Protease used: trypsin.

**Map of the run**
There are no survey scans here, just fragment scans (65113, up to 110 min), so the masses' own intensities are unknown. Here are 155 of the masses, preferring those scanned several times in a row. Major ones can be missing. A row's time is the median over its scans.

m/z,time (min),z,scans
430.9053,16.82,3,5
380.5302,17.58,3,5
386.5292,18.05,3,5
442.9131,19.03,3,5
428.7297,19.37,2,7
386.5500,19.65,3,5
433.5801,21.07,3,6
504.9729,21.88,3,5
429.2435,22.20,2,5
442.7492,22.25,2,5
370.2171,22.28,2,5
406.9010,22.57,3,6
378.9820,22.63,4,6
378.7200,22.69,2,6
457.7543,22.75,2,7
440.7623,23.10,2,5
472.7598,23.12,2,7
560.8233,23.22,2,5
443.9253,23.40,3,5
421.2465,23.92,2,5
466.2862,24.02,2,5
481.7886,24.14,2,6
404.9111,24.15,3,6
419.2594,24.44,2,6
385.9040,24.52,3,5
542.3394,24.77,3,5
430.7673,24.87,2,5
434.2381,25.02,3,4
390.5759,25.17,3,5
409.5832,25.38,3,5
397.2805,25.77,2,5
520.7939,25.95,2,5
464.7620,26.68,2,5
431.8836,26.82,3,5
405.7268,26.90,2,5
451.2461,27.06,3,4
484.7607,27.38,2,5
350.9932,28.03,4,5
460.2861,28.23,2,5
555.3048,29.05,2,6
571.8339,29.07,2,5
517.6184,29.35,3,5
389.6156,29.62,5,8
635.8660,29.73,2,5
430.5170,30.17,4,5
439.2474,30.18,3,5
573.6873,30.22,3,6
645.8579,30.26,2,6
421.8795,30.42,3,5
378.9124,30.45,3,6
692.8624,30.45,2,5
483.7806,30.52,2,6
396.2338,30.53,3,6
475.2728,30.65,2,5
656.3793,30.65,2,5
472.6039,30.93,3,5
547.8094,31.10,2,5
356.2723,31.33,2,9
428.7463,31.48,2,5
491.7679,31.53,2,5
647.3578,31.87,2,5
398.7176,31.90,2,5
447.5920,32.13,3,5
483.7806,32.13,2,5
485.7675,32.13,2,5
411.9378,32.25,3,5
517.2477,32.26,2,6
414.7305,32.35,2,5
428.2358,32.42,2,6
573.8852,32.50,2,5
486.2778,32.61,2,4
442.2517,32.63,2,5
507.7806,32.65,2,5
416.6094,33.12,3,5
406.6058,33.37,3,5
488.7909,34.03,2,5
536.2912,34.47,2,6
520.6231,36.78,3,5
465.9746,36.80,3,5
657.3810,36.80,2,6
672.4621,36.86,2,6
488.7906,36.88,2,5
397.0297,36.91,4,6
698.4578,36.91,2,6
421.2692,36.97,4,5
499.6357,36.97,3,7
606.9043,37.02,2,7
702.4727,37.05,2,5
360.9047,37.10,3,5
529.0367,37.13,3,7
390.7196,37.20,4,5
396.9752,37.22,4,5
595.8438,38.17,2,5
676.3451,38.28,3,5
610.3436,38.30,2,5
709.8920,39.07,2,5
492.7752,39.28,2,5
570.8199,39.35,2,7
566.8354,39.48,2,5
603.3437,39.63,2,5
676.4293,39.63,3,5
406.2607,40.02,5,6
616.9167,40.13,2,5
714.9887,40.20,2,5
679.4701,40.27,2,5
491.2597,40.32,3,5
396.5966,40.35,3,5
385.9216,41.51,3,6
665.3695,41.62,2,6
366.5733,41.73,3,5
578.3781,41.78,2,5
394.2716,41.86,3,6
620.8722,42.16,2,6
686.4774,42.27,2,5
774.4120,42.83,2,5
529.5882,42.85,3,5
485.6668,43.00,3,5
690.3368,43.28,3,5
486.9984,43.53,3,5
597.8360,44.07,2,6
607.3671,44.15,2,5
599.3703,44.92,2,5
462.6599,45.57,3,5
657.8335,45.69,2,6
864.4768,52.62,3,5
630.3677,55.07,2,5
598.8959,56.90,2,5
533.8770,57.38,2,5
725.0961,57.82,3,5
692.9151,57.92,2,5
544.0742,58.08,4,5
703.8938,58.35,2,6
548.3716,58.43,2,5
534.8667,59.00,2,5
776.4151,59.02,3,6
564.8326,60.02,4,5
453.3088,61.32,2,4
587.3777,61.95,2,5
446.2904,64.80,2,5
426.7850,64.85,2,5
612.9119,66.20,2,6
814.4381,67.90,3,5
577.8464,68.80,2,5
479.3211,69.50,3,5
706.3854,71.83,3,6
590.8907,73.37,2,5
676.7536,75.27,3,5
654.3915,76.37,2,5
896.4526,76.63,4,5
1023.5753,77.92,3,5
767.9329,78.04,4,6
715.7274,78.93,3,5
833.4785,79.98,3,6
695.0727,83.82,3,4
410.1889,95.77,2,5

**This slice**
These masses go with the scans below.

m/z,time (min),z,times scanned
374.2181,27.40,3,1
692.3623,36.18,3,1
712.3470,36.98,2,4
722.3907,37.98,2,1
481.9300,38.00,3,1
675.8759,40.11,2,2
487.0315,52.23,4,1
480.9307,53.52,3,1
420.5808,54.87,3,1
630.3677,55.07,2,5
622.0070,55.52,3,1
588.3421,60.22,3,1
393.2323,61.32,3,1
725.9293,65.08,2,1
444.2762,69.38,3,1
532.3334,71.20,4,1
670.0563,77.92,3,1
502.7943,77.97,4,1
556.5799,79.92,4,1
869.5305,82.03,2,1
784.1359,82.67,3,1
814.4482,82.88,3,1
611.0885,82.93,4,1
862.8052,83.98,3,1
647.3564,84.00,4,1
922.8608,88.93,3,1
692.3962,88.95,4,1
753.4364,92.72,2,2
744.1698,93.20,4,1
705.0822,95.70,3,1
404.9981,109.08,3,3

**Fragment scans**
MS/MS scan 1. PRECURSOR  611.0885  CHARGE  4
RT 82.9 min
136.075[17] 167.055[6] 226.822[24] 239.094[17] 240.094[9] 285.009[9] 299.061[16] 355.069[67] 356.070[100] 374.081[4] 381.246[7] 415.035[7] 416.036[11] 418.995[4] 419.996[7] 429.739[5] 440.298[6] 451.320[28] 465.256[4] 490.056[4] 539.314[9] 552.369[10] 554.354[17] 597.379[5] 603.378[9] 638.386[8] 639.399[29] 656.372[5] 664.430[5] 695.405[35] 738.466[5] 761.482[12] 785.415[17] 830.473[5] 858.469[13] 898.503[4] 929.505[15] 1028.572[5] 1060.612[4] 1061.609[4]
Candidate: [TMTpro]-FSVGYAVQNFNATVSTK[TMTpro]
Confidence in the match: very high
Lower-ranked matches: none in contention
Peaks accounted for:
ion	m/z
imm Y	136.075
y1	451.320
b2	539.314
y2	552.369
b3	638.386
y3	639.399
b4	695.405
y4	738.466
a5	830.473
b5	858.469
b6	929.505
b7	1028.572

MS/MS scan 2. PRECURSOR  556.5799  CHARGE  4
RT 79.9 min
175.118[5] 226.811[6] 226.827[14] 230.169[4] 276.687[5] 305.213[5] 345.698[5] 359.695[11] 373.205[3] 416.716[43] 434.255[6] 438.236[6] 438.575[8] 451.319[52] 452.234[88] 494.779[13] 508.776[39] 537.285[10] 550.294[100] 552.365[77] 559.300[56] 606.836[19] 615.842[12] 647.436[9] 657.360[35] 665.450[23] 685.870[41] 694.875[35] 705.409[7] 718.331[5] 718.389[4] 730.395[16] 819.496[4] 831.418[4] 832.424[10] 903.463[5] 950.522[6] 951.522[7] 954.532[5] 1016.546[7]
Candidate: [TMTpro]-EFHNALTLTGAVLTK[TMTpro]
Confidence in the match: very high
Lower-ranked matches: none in contention
Peaks accounted for:
ion	m/z
y2^2	276.687
whole tag	305.213
b3^2	359.695
internal TLTG	373.205
b4^2	416.716
b1	434.255
y1	451.319
b5^2	452.234
b6^2	508.776
b7-H2O^2	550.294
y2	552.365
b7^2	559.300
b8-H2O^2	606.836
b8^2	615.842
y3-H2O	647.436
b9-H2O^2	657.360
y3	665.450
b10-H2O^2	685.870
b10^2	694.875
b3	718.389
b11^2	730.395
b4	832.424
b5	903.463
b6	1016.546

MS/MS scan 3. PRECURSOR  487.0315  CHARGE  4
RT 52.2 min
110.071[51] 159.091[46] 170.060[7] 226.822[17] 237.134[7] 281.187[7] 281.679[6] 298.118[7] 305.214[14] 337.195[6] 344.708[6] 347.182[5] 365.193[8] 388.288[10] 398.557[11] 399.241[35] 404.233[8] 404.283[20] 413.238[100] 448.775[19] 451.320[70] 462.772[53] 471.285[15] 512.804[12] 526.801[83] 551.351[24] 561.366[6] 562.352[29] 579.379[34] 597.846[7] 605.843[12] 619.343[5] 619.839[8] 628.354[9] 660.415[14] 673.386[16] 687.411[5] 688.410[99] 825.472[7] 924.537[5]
Candidate: [TMTpro]-VFHHVQWQQK[TMTpro]
Confidence in the match: very high
Lower-ranked matches: none in contention
Peaks accounted for:
ion	m/z
imm H	110.071
imm W	159.091
internal HV	237.134
y2-NH3^2	281.679
whole tag	305.214
b3^2	344.708
internal HVQ	365.193
b4-H2O^2	404.233
b1	404.283
b4^2	413.238
y1	451.320
b5^2	462.772
b6^2	526.801
b2	551.351
y2-H2O	561.366
y2-NH3	562.352
y2	579.379
b7^2	619.839
a3	660.415
b3	688.410
b4	825.472
b5	924.537

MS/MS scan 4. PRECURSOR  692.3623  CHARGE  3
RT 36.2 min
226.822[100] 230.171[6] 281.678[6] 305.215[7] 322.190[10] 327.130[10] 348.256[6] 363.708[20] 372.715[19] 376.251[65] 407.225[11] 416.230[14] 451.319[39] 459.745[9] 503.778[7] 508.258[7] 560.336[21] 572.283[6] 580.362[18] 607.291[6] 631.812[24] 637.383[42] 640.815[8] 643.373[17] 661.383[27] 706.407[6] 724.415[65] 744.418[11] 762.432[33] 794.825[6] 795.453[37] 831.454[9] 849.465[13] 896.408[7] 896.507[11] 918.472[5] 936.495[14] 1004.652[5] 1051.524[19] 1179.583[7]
Candidate: [TMTpro]-APSTTSSDQTASGEK[TMTpro]
Confidence in the match: very high
Lower-ranked matches: none in contention
Peaks accounted for:
ion	m/z
y2-H2O^2	281.678
whole tag	305.215
a1	348.256
b1	376.251
y1	451.319
y7-H2O^2	503.778
b3	560.336
y2	580.362
y3	637.383
b4-H2O	643.373
b4	661.383
y4-H2O	706.407
y4	724.415
b5-H2O	744.418
b5	762.432
y5	795.453
b6-H2O	831.454
b6	849.465
y6	896.507
b7	936.495
b8	1051.524
b9	1179.583

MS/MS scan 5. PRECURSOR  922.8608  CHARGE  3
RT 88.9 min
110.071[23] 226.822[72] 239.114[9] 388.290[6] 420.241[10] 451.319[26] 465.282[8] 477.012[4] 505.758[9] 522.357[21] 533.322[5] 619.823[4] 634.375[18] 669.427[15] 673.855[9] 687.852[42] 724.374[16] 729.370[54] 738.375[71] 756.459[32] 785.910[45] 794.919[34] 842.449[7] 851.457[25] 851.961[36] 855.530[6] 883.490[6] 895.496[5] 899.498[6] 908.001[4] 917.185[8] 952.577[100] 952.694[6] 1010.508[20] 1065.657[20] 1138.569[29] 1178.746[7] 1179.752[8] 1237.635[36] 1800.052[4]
Candidate: [TMTpro]-DLTFNDQVHTLLLPVSFAK[TMTpro]
Confidence in the match: very high
Lower-ranked matches: none in contention
Peaks accounted for:
ion	m/z
imm H	110.071
internal HT	239.114
b1	420.241
y1	451.319
internal HTLL	465.282
y2	522.357
b2	533.322
b3	634.375
y3	669.427
b9^2	687.852
b10-H2O^2	729.370
b10^2	738.375
y4	756.459
b11-H2O^2	785.910
b11^2	794.919
b12-H2O^2	842.449
b12^2	851.457
b12^2+i	851.961
y5	855.530
b13-NH3^2	899.498
b13^2	908.001
precursor-NH3^3	917.185
y6	952.577
b6	1010.508
y7	1065.657
b7	1138.569
y8	1178.746
y8+i	1179.752
b8	1237.635

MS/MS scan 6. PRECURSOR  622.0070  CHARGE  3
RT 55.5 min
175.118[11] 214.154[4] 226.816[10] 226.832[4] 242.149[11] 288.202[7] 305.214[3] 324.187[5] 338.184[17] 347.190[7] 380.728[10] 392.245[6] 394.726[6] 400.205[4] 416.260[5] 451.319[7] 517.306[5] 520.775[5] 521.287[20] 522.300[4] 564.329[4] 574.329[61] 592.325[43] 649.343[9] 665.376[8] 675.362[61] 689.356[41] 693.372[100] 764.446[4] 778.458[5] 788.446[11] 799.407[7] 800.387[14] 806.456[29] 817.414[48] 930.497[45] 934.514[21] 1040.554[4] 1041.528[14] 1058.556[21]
Candidate: [TMTpro]-SEATIQLQDGTQIR
Confidence in the match: very high
Lower-ranked matches: none in contention
Peaks accounted for:
ion	m/z
y1	175.118
internal IQ-CO	214.154
internal IQ	242.149
y2	288.202
whole tag	305.214
b1	392.245
y7-H2O^2	400.205
y3	416.260
y4	517.306
y9-H2O^2	520.775
b2	521.287
a3	564.329
y5	574.329
b3	592.325
a4	665.376
b4-H2O	675.362
y6	689.356
b4	693.372
a5	778.458
b5-H2O	788.446
y7-H2O	799.407
y7-NH3	800.387
b5	806.456
y7	817.414
y8	930.497
b6	934.514
y9-H2O	1040.554
y9-NH3	1041.528
y9	1058.556

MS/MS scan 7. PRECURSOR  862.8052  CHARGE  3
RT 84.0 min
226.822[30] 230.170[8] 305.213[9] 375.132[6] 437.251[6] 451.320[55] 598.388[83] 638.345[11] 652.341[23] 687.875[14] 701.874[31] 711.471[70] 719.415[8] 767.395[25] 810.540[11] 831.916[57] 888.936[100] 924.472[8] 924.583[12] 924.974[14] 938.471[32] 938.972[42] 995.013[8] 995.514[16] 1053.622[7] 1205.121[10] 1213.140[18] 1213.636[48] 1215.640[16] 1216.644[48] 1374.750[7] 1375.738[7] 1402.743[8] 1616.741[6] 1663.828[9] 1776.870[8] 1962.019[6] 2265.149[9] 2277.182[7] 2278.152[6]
Candidate: [TMTpro]-FQRPYGSYVMENVLFK[TMTpro]
Confidence in the match: very high
Lower-ranked matches: none in contention
Peaks accounted for:
ion	m/z
whole tag	305.213
internal MEN	375.132
y1	451.320
y2	598.388
b8^2	652.341
b9^2	701.874
y3	711.471
b3-NH3	719.415
b10^2	767.395
y4	810.540
b11^2	831.916
b12^2	888.936
y5	924.583
b13^2	938.471
b13^2+i	938.972
b14^2	995.013
b14^2+i	995.514
y6	1053.622
a9	1374.750
b9	1402.743
b12	1776.870

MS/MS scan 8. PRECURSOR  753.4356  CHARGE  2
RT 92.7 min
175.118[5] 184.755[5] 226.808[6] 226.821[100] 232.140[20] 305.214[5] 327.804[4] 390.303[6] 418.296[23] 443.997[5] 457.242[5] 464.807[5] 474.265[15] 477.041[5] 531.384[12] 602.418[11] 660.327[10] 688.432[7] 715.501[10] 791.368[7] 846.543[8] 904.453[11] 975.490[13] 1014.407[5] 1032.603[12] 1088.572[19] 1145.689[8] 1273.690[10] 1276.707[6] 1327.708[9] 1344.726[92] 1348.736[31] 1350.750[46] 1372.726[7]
Candidate: [TMTpro]-LLALMGELEGR
Confidence in the match: low
Lower-ranked matches: [TMTpro]-LLAIMGELEGR (low)
Peaks accounted for, taking the likeliest candidate:
ion	m/z
y1	175.118
y2	232.140
whole tag	305.214
a1	390.303
b1	418.296
y4-NH3	457.242
y4	474.265
b2	531.384
b3	602.418
y6	660.327
b4	715.501
y7	791.368
b5	846.543
y8	904.453
y9	975.490
b7	1032.603
y10	1088.572
b8	1145.689

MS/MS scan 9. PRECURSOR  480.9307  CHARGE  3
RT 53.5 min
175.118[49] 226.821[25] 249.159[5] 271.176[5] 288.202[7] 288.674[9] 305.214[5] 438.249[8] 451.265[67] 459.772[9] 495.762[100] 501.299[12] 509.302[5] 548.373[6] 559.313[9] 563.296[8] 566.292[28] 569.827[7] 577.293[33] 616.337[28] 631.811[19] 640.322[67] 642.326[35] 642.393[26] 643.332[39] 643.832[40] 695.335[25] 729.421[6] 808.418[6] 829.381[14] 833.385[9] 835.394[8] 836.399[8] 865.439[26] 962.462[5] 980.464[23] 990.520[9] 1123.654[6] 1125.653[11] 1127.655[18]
Candidate: [TMTpro]-RDGLEDYIR
Confidence in the match: very high
Lower-ranked matches: none in contention
Peaks accounted for:
ion	m/z
y1	175.118
y2-NH3	271.176
y2	288.202
b2^2	288.674
whole tag	305.214
b5^2	438.249
y3	451.265
b6^2	495.762
b2-NH3	559.313
y4	566.292
b7^2	577.293
b3-NH3	616.337
y5	695.335
b4-NH3	729.421
y6	808.418
y7	865.439
y8-H2O	962.462
y8	980.464
b6	990.520

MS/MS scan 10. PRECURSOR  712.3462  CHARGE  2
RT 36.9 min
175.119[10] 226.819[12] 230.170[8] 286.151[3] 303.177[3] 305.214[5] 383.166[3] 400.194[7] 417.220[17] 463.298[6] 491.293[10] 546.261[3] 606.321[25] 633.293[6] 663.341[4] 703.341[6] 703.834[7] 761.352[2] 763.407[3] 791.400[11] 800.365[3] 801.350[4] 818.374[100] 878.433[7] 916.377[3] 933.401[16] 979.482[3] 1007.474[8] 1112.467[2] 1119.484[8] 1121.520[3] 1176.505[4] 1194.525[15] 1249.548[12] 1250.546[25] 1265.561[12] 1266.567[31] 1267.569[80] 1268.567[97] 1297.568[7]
Candidate: [TMTpro]-WDGQSENQR
Confidence in the match: very high
Lower-ranked matches: none in contention
Peaks accounted for:
ion	m/z
y1	175.119
y2-NH3	286.151
y2	303.177
whole tag	305.214
y3-NH3	400.194
y3	417.220
a1	463.298
b1	491.293
y4	546.261
b2	606.321
y5	633.293
b3	663.341
precursor-H2O^2	703.341
precursor-NH3^2	703.834
y6	761.352
a4	763.407
b4	791.400
y7-H2O	800.365
y7-NH3	801.350
y7	818.374
b5	878.433
y8-NH3	916.377
y8	933.401
a6	979.482
b6	1007.474
b7	1121.520

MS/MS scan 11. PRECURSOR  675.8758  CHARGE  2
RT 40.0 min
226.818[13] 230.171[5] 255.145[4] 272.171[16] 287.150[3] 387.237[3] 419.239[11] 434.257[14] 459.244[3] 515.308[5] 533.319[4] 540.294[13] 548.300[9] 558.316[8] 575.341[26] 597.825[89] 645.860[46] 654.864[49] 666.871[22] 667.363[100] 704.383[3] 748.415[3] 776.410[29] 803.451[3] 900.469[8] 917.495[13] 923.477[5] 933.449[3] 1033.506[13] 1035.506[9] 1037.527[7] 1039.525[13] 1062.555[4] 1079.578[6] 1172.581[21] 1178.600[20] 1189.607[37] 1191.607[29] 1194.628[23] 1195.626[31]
Candidate: [TMTpro]-ENVEFRPR
Confidence in the match: very high
Lower-ranked matches: none in contention
Peaks accounted for:
ion	m/z
y2-NH3	255.145
y2	272.171
b1	434.257
b6^2	540.294
b2	548.300
y4-NH3	558.316
y4	575.341
precursor-H2O^2	666.871
precursor-NH3^2	667.363
y5	704.383
a4	748.415
b4	776.410
y6	803.451
y7-NH3	900.469
y7	917.495
b5	923.477
b6-NH3	1062.555
b6	1079.578

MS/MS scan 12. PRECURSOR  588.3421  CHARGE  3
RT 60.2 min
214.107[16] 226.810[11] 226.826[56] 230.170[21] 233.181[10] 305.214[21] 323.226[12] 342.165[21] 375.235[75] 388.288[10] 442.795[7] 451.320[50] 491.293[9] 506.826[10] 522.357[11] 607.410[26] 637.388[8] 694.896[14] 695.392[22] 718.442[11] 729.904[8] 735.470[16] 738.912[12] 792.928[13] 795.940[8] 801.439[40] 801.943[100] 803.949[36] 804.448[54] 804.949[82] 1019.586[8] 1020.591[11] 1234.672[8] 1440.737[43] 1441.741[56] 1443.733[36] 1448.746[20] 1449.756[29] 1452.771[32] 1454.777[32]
Candidate: [TMTpro]-FK[TMTpro]QFNDSLR
Confidence in the match: high
Lower-ranked matches: none in contention
Peaks accounted for:
ion	m/z
whole tag	305.214
y3	375.235
b2^2	442.795
b3^2	506.826
b5^2	637.388
b6^2	694.896
b6^2+i	695.392
b7-NH3^2	729.904

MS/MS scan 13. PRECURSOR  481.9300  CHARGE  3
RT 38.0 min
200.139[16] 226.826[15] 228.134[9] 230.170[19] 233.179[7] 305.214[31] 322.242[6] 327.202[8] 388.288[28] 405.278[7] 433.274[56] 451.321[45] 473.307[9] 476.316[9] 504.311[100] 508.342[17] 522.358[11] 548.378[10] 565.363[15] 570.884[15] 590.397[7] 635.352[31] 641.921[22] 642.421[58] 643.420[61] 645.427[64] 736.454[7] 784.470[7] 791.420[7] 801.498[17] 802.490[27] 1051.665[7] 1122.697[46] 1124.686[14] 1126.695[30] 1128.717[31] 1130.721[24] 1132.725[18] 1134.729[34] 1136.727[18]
Candidate: [TMTpro]-QAMEDNK[TMTpro]
Confidence in the match: very high
Lower-ranked matches: none in contention
Peaks accounted for:
ion	m/z
whole tag	305.214
a1	405.278
b1	433.274
y1	451.321
a2	476.316
b2	504.311
y2	565.363
b3	635.352
y4-H2O	791.420

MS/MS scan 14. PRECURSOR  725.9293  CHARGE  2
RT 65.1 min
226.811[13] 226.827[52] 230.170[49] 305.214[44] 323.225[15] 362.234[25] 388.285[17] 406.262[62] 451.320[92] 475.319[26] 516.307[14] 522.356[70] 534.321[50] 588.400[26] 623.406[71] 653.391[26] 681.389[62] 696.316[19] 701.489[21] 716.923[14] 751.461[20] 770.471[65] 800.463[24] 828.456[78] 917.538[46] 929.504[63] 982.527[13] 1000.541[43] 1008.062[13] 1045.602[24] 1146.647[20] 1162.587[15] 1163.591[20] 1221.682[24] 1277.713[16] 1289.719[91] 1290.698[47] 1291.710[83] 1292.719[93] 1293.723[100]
Candidate: [TMTpro]-TQFFTAK[TMTpro]
Confidence in the match: very high
Lower-ranked matches: none in contention
Peaks accounted for:
ion	m/z
whole tag	305.214
b1	406.262
y1	451.320
b2-H2O	516.307
y2	522.356
b2	534.321
y3	623.406
a3	653.391
b3	681.389
precursor-H2O^2	716.923
y4	770.471
a4	800.463
b4	828.456
y5	917.538
b5	929.504
b6-H2O	982.527
b6	1000.541
y6	1045.602

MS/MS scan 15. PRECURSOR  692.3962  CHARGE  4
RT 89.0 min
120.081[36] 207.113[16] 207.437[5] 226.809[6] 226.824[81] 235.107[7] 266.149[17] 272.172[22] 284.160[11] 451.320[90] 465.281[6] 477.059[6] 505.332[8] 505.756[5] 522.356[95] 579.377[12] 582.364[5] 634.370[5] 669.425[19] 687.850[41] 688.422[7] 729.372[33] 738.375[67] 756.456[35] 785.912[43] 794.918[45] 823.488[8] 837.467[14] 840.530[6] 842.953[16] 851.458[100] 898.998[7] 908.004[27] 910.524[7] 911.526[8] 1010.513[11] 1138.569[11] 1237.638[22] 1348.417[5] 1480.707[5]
Same neutral mass as scan 5, at another charge and at about the same time. Shared peaks include that scan's b10^2, b11^2, b12^2, b13^2, y1, y2, y3 and y4.
Candidate: [TMTpro]-DLTFNDQVHTLLLPVSFAK[TMTpro]
Confidence in the match: very high
Lower-ranked matches: none in contention
Peaks accounted for:
ion	m/z
imm F	120.081
internal SF-CO	207.113
internal SF	235.107
internal PVS-H2O	266.149
internal PVS	284.160
y1	451.320
internal HTLL	465.281
a2	505.332
y2	522.356
b3	634.370
y3	669.425
b9^2	687.850
y10-NH3^2	688.422
b10-H2O^2	729.372
b10^2	738.375
y4	756.456
b11-H2O^2	785.912
b11^2	794.918
b12-NH3^2	842.953
b12^2	851.458
b13-H2O^2	898.998
b13^2	908.004
b6	1010.513
b7	1138.569
b8	1237.638

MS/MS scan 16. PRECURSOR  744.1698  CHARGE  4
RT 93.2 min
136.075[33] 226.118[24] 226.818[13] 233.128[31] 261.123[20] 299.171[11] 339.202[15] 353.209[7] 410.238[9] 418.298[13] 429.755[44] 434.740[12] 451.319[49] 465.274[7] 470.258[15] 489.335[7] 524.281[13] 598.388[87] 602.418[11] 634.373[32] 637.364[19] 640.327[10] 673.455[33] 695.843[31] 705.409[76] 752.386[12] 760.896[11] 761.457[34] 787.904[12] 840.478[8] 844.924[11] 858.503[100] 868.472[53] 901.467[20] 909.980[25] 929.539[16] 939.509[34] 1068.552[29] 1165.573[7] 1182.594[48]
Candidate: [TMTpro]-ITDAYAENPQIANLLLAPYFK[TMTpro]
Confidence in the match: very high
Lower-ranked matches: none in contention
Peaks accounted for:
ion	m/z
imm Y	136.075
internal PQ	226.118
internal PY-CO	233.128
internal PY	261.123
internal IAN	299.171
internal PQI	339.202
internal PQIA	410.238
b1	418.298
y4^2	429.755
y1	451.319
y5^2	465.274
internal PQIAN	524.281
y2	598.388
b3	634.373
internal PQIANL	637.364
b4	705.409
y3	761.457
a5	840.478
y4	858.503
b5	868.472
y5	929.539
b6	939.509
b7	1068.552
b8-NH3	1165.573
b8	1182.594

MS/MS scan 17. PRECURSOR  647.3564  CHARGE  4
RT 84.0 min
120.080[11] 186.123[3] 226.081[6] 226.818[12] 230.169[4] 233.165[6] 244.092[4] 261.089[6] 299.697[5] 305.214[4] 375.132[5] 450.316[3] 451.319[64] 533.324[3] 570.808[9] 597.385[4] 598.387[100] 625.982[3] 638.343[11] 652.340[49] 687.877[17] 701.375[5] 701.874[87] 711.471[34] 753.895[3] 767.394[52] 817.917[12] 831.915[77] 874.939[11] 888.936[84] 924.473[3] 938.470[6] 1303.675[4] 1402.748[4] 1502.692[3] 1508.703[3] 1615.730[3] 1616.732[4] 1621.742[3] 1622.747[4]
The same neutral mass as scan 7, in a different charge state and at about the same time. Recurring here: that scan's b9^2, b10^2, b11^2, b12^2, b13^2, y1, y2 and y3.
Candidate: [TMTpro]-FQRPYGSYVMENVLFK[TMTpro]
Confidence in the match: very high
Lower-ranked matches: none in contention
Peaks accounted for:
ion	m/z
imm F	120.080
internal EN-H2O	226.081
internal EN	244.092
internal ME	261.089
y2^2	299.697
whole tag	305.214
internal MEN	375.132
y1	451.319
b7^2	570.808
y2	598.387
b8^2	652.340
b9^2	701.874
y3	711.471
b10^2	767.394
b11^2	831.915
b12^2	888.936
b13^2	938.470
b8	1303.675
b9	1402.748

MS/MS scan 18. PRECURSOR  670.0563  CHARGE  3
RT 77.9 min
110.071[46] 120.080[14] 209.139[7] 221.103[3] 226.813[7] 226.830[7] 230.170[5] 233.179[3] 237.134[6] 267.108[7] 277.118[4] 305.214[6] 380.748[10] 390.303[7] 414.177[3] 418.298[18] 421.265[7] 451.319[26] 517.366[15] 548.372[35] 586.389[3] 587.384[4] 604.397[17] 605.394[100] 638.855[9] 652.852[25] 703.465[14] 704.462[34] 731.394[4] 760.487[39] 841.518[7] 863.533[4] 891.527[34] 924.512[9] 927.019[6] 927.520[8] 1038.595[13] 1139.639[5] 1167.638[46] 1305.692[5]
Candidate: [TMTpro]-IVSVGMFEHVGPK[TMTpro]
Confidence in the match: very high
Lower-ranked matches: none in contention
Peaks accounted for:
ion	m/z
imm H	110.071
imm F	120.080
internal HV-CO	209.139
internal HV	237.134
internal EH	267.108
internal FE	277.118
whole tag	305.214
a1	390.303
internal FEH	414.177
b1	418.298
y5^2	421.265
y1	451.319
b2	517.366
y2	548.372
b3-H2O	586.389
y3-H2O	587.384
b3	604.397
y3	605.394
b9^2	652.852
b4	703.465
y4	704.462
b5	760.487
y5	841.518
a6	863.533
b6	891.527
b7	1038.595
a8	1139.639
b8	1167.638
y9	1305.692

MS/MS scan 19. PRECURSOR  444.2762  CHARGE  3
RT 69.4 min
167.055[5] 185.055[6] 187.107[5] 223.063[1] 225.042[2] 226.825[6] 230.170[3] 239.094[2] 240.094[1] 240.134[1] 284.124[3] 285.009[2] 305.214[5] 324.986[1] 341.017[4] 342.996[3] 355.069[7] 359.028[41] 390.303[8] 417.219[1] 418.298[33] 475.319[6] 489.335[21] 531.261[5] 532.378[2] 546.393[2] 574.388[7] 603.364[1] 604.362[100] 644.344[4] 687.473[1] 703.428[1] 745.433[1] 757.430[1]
Candidate: [TMTpro]-LGVLLNNQR
Confidence in the match: very high
Lower-ranked matches: none in contention
Peaks accounted for:
ion	m/z
whole tag	305.214
a1	390.303
y3	417.219
b1	418.298
b2	475.319
y4	531.261
a3	546.393
b3	574.388
y5	644.344
b4	687.473
y6	757.430

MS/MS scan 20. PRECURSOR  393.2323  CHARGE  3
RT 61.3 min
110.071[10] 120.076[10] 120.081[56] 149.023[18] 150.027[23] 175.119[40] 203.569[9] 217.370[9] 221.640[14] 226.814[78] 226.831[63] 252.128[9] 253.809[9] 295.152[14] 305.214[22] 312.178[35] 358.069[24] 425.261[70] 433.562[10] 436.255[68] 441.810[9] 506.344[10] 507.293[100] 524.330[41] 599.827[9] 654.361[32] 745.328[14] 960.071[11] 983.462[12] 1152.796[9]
Candidate: [TMTpro]-MAFVLHR
Confidence in the match: very high
Lower-ranked matches: none in contention
Peaks accounted for:
ion	m/z
imm H	110.071
imm F	120.081
y1	175.119
y2-NH3	295.152
whole tag	305.214
y2	312.178
y3	425.261
b1	436.255
b2	507.293
y4	524.330
b3	654.361

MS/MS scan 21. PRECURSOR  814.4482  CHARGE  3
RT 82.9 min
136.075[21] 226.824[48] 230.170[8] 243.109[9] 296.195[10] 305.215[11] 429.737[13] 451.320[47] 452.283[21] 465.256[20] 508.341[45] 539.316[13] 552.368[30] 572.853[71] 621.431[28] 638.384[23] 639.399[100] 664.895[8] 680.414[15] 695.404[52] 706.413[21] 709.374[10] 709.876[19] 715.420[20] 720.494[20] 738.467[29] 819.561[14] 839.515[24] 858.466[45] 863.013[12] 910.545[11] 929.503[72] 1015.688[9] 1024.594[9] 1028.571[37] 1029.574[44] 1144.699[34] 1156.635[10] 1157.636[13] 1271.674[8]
The same neutral mass as scan 1, in a different charge state and at about the same time. Recurring here: scan 1's b4, b5, b6, b7, y1, y2, y3 and y4.
Candidate: [TMTpro]-FSVGYAVQNFNATVSTK[TMTpro]
Confidence in the match: very high
Lower-ranked matches: none in contention
Peaks accounted for:
ion	m/z
imm Y	136.075
internal QN	243.109
whole tag	305.215
y1	451.320
b1	452.283
b2	539.316
y2	552.368
b3	638.384
y3	639.399
b4	695.404
y4	738.467
y5	839.515
b5	858.466
y6	910.545
b6	929.503
y7	1024.594
b7	1028.571
b7+i	1029.574
b8	1156.635
b8+i	1157.636

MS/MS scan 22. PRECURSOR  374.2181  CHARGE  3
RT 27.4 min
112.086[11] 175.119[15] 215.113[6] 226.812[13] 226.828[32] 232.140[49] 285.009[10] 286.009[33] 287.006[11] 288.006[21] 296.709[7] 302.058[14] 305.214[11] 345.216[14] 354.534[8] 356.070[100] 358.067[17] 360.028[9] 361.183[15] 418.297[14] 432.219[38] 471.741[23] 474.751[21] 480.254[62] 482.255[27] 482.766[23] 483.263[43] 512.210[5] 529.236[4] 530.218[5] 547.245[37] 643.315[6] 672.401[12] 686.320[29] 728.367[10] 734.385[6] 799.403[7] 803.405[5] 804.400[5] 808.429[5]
Candidate: [TMTpro]-IRDAEGR
Confidence in the match: very high
Lower-ranked matches: none in contention
Peaks accounted for:
ion	m/z
imm R-NH3	112.086
y1	175.119
y2-NH3	215.113
y2	232.140
whole tag	305.214
b3^2	345.216
y3	361.183
b1	418.297
y4	432.219
y5-H2O	529.236
y5-NH3	530.218
y5	547.245
b3-NH3	672.401
y6-NH3	686.320

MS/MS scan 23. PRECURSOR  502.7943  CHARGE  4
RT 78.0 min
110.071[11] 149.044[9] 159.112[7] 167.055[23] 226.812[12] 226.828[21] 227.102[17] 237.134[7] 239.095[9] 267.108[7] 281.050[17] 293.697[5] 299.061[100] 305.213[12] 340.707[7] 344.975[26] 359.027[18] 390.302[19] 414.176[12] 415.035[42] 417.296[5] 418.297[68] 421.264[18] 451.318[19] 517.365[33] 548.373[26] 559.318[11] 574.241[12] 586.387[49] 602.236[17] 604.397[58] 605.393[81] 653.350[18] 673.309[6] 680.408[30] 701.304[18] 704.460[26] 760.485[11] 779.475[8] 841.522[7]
Same neutral mass as scan 18, at another charge and at about the same time. Recurring here: that scan's b3, b5, y1, y2, y3, y4, y5 and y5^2.
Candidate: [TMTpro]-IVSVGMFEHVGPK[TMTpro]
Confidence in the match: very high
Lower-ranked matches: none in contention
Peaks accounted for:
ion	m/z
imm H	110.071
internal HV	237.134
internal EH	267.108
whole tag	305.213
a1	390.302
internal FEH	414.176
b1	418.297
y5^2	421.264
y1	451.318
b2	517.365
y2	548.373
y7^2	559.318
b3-H2O	586.387
b3	604.397
y3	605.393
y9^2	653.350
y4	704.460
b5	760.485
y5	841.522

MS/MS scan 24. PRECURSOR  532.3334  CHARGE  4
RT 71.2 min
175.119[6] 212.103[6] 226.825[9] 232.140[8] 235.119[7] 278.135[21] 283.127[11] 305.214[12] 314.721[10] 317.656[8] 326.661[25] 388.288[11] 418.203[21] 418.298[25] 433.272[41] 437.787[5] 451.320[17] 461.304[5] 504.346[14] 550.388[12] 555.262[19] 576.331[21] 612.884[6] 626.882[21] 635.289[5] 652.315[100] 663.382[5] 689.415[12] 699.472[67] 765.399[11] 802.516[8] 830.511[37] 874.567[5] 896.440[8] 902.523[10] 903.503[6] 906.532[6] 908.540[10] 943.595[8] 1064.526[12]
Candidate: [TMTpro]-GVDIMK[TMTpro]PGGLVK[TMTpro]
Confidence in the match: very high
Lower-ranked matches: none in contention
Peaks accounted for:
ion	m/z
whole tag	305.214
y6^2	437.787
y1	451.320
b2	461.304
y2	550.388
b3	576.331
b6^2	626.882
b4	689.415
y6	874.567
Looks chimeric with: [TMTpro]-LLPAMLPHGEGR, 3+, precursor 532.31. Ions: y1 175.119, y2 232.140, y4 418.203, y5 555.262, y6 652.315, b4 699.472, y7 765.399, b5 830.511, y8 896.440, b6 943.595, y10 1064.526

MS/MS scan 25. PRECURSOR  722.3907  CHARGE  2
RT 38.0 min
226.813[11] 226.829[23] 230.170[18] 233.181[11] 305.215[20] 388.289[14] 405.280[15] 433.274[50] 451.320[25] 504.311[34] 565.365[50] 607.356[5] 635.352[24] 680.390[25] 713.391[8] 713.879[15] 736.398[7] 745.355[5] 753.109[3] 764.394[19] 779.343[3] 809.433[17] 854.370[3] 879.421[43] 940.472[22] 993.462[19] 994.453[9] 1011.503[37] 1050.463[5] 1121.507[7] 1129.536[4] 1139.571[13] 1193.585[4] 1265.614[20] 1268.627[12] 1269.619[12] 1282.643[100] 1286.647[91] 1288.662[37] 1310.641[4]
Same neutral mass as scan 13, in a different charge state and at about the same time. Recurring here: that scan's b1, b2, b3, y1 and y2.
Candidate: [TMTpro]-QAMEDNK[TMTpro]
Confidence in the match: very high
Lower-ranked matches: none in contention
Peaks accounted for:
ion	m/z
whole tag	305.215
a1	405.280
b1	433.274
y1	451.320
b2	504.311
y2	565.365
a3	607.356
b3	635.352
y3	680.390
precursor-H2O^2	713.391
precursor-NH3^2	713.879
a4	736.398
b4	764.394
y4	809.433
b5	879.421
y5	940.472
b6	993.462
y6	1011.503

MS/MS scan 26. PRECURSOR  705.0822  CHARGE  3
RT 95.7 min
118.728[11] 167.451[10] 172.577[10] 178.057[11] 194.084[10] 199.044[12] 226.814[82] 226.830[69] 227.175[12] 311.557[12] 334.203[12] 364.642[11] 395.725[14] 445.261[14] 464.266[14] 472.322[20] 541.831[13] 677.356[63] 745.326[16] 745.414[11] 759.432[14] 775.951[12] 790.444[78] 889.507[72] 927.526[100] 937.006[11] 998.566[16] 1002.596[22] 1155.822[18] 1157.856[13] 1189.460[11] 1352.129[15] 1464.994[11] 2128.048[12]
Candidate: [TMTpro]-WADLVILAPATADLIAR
Confidence in the match: very high
Lower-ranked matches: none in contention
Peaks accounted for:
ion	m/z
internal IL	227.175
y9^2	464.266
y4	472.322
b3	677.356
y7	759.432
b4	790.444
b5	889.507
y9	927.526
y10	998.566
b6	1002.596

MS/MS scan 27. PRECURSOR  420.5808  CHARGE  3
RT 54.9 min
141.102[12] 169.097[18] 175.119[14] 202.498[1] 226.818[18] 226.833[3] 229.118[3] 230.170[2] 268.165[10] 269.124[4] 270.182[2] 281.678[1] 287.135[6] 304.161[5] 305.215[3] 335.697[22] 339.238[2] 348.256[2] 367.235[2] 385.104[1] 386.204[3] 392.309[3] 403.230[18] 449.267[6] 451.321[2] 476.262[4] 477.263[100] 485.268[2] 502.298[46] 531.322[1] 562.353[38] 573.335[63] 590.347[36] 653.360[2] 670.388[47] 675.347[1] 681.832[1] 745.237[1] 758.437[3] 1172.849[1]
Candidate: [TMTpro]-DGIPAVVER
Confidence in the match: very high
Lower-ranked matches: none in contention
Peaks accounted for:
ion	m/z
internal PA-CO	141.102
internal PA	169.097
y1	175.119
internal VE	229.118
internal GIP	268.165
internal AVV	270.182
y2-NH3	287.135
y2	304.161
whole tag	305.215
y6^2	335.697
internal PAVV	367.235
y3-NH3	386.204
y3	403.230
a2	449.267
b2	477.263
y4-NH3	485.268
y4	502.298
a3	562.353
y5	573.335
b3	590.347
y6-NH3	653.360
y6	670.388
b5	758.437

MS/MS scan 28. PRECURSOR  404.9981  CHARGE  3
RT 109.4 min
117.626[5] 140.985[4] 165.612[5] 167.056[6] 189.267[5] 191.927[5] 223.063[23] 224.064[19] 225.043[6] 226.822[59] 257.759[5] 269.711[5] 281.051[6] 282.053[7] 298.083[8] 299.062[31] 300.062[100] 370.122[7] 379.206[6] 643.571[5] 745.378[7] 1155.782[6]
Candidate: no reliable match

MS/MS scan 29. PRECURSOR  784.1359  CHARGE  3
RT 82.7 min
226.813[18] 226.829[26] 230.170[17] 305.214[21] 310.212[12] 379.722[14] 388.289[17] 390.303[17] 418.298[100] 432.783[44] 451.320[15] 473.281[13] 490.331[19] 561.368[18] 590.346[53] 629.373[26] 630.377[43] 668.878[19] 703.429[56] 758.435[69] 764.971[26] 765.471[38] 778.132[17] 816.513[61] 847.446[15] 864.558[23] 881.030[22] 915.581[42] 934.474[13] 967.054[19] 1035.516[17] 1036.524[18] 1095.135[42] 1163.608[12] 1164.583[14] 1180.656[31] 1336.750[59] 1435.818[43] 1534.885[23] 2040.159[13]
Candidate: [TMTpro]-LGDLLVVGVNSDASVK[TMTpro]R
Confidence in the match: very high
Lower-ranked matches: none in contention
Peaks accounted for:
ion	m/z
whole tag	305.214
a1	390.303
b1	418.298
y5^2	432.783
b3	590.346
y10^2	668.878
b4	703.429
precursor-H2O^3	778.132
b5	816.513
y5	864.558
y14^2	881.030
b6	915.581
y16^2	967.054
y8	1180.656
y10	1336.750
y11	1435.818
y12	1534.885

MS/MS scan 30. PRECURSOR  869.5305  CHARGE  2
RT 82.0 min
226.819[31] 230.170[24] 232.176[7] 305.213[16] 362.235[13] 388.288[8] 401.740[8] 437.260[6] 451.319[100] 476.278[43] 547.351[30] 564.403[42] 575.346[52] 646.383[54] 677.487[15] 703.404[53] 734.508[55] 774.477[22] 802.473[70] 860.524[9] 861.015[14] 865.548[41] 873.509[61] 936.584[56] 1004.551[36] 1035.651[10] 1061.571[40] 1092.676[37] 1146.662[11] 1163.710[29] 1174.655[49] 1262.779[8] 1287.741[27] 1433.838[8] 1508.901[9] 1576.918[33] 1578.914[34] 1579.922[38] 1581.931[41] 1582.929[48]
Candidate: [TMTpro]-GNVAGVAMGLIK[TMTpro]
Confidence in the match: very high
Lower-ranked matches: none in contention
Peaks accounted for:
ion	m/z
whole tag	305.213
b1	362.235
y1	451.319
b2	476.278
a3	547.351
y2	564.403
b3	575.346
b4	646.383
y3	677.487
b5	703.404
y4	734.508
a6	774.477
b6	802.473
precursor-H2O^2	860.524
precursor-NH3^2	861.015
y5	865.548
b7	873.509
y6	936.584
b8	1004.551
y7	1035.651
b9	1061.571
y8	1092.676
a10	1146.662
y9	1163.710
b10	1174.655
y10	1262.779
b11	1287.741

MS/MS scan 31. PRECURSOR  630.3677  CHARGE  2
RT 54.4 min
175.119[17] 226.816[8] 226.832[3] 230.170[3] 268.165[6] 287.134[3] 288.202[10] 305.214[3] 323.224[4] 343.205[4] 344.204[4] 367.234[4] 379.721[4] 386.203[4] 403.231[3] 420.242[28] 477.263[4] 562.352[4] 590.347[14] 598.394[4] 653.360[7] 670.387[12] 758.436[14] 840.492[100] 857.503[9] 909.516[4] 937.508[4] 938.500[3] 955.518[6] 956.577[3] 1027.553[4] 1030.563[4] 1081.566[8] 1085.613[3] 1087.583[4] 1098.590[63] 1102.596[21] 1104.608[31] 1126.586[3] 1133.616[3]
The same neutral mass as scan 27, at another charge. Shared peaks include that scan's b2, b3, b5, y1, y3 and y6.
Candidate: [TMTpro]-DGIPAVVER
Confidence in the match: very high
Lower-ranked matches: none in contention
Peaks accounted for:
ion	m/z
y1	175.119
internal GIP	268.165
y2-NH3	287.134
whole tag	305.214
internal PAVV	367.234
y3-NH3	386.203
y3	403.231
b1	420.242
b2	477.263
a3	562.352
b3	590.347
y6-NH3	653.360
y6	670.387
b5	758.436
y8	840.492
b6	857.503
b7	956.577
b8	1085.613

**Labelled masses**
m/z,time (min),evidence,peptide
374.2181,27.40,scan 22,[TMTpro]-IRDAEGR
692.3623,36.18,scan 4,[TMTpro]-APSTTSSDQTASGEK[TMTpro]
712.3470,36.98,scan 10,[TMTpro]-WDGQSENQR
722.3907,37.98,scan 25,[TMTpro]-QAMEDNK[TMTpro]
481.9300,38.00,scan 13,[TMTpro]-QAMEDNK[TMTpro]
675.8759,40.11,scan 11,[TMTpro]-ENVEFRPR
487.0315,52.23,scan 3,[TMTpro]-VFHHVQWQQK[TMTpro]
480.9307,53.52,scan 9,[TMTpro]-RDGLEDYIR
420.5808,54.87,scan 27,[TMTpro]-DGIPAVVER
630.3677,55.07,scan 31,[TMTpro]-DGIPAVVER
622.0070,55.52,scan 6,[TMTpro]-SEATIQLQDGTQIR
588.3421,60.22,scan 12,[TMTpro]-FK[TMTpro]QFNDSLR
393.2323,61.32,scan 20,[TMTpro]-MAFVLHR
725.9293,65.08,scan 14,[TMTpro]-TQFFTAK[TMTpro]
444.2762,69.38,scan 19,[TMTpro]-LGVLLNNQR
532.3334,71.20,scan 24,[TMTpro]-GVDIMK[TMTpro]PGGLVK[TMTpro]
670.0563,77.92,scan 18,[TMTpro]-IVSVGMFEHVGPK[TMTpro]
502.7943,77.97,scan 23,[TMTpro]-IVSVGMFEHVGPK[TMTpro]
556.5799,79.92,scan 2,[TMTpro]-EFHNALTLTGAVLTK[TMTpro]
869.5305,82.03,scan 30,[TMTpro]-GNVAGVAMGLIK[TMTpro]
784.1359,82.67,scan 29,[TMTpro]-LGDLLVVGVNSDASVK[TMTpro]R
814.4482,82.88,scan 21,[TMTpro]-FSVGYAVQNFNATVSTK[TMTpro]
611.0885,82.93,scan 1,[TMTpro]-FSVGYAVQNFNATVSTK[TMTpro]
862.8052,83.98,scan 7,[TMTpro]-FQRPYGSYVMENVLFK[TMTpro]
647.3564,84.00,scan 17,[TMTpro]-FQRPYGSYVMENVLFK[TMTpro]
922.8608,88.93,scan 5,[TMTpro]-DLTFNDQVHTLLLPVSFAK[TMTpro]
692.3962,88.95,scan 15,[TMTpro]-DLTFNDQVHTLLLPVSFAK[TMTpro]
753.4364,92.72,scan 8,[TMTpro]-LLALMGELEGR (I or L uncertain)
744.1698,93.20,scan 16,[TMTpro]-ITDAYAENPQIANLLLAPYFK[TMTpro]
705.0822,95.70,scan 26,[TMTpro]-WADLVILAPATADLIAR
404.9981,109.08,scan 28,unlabelled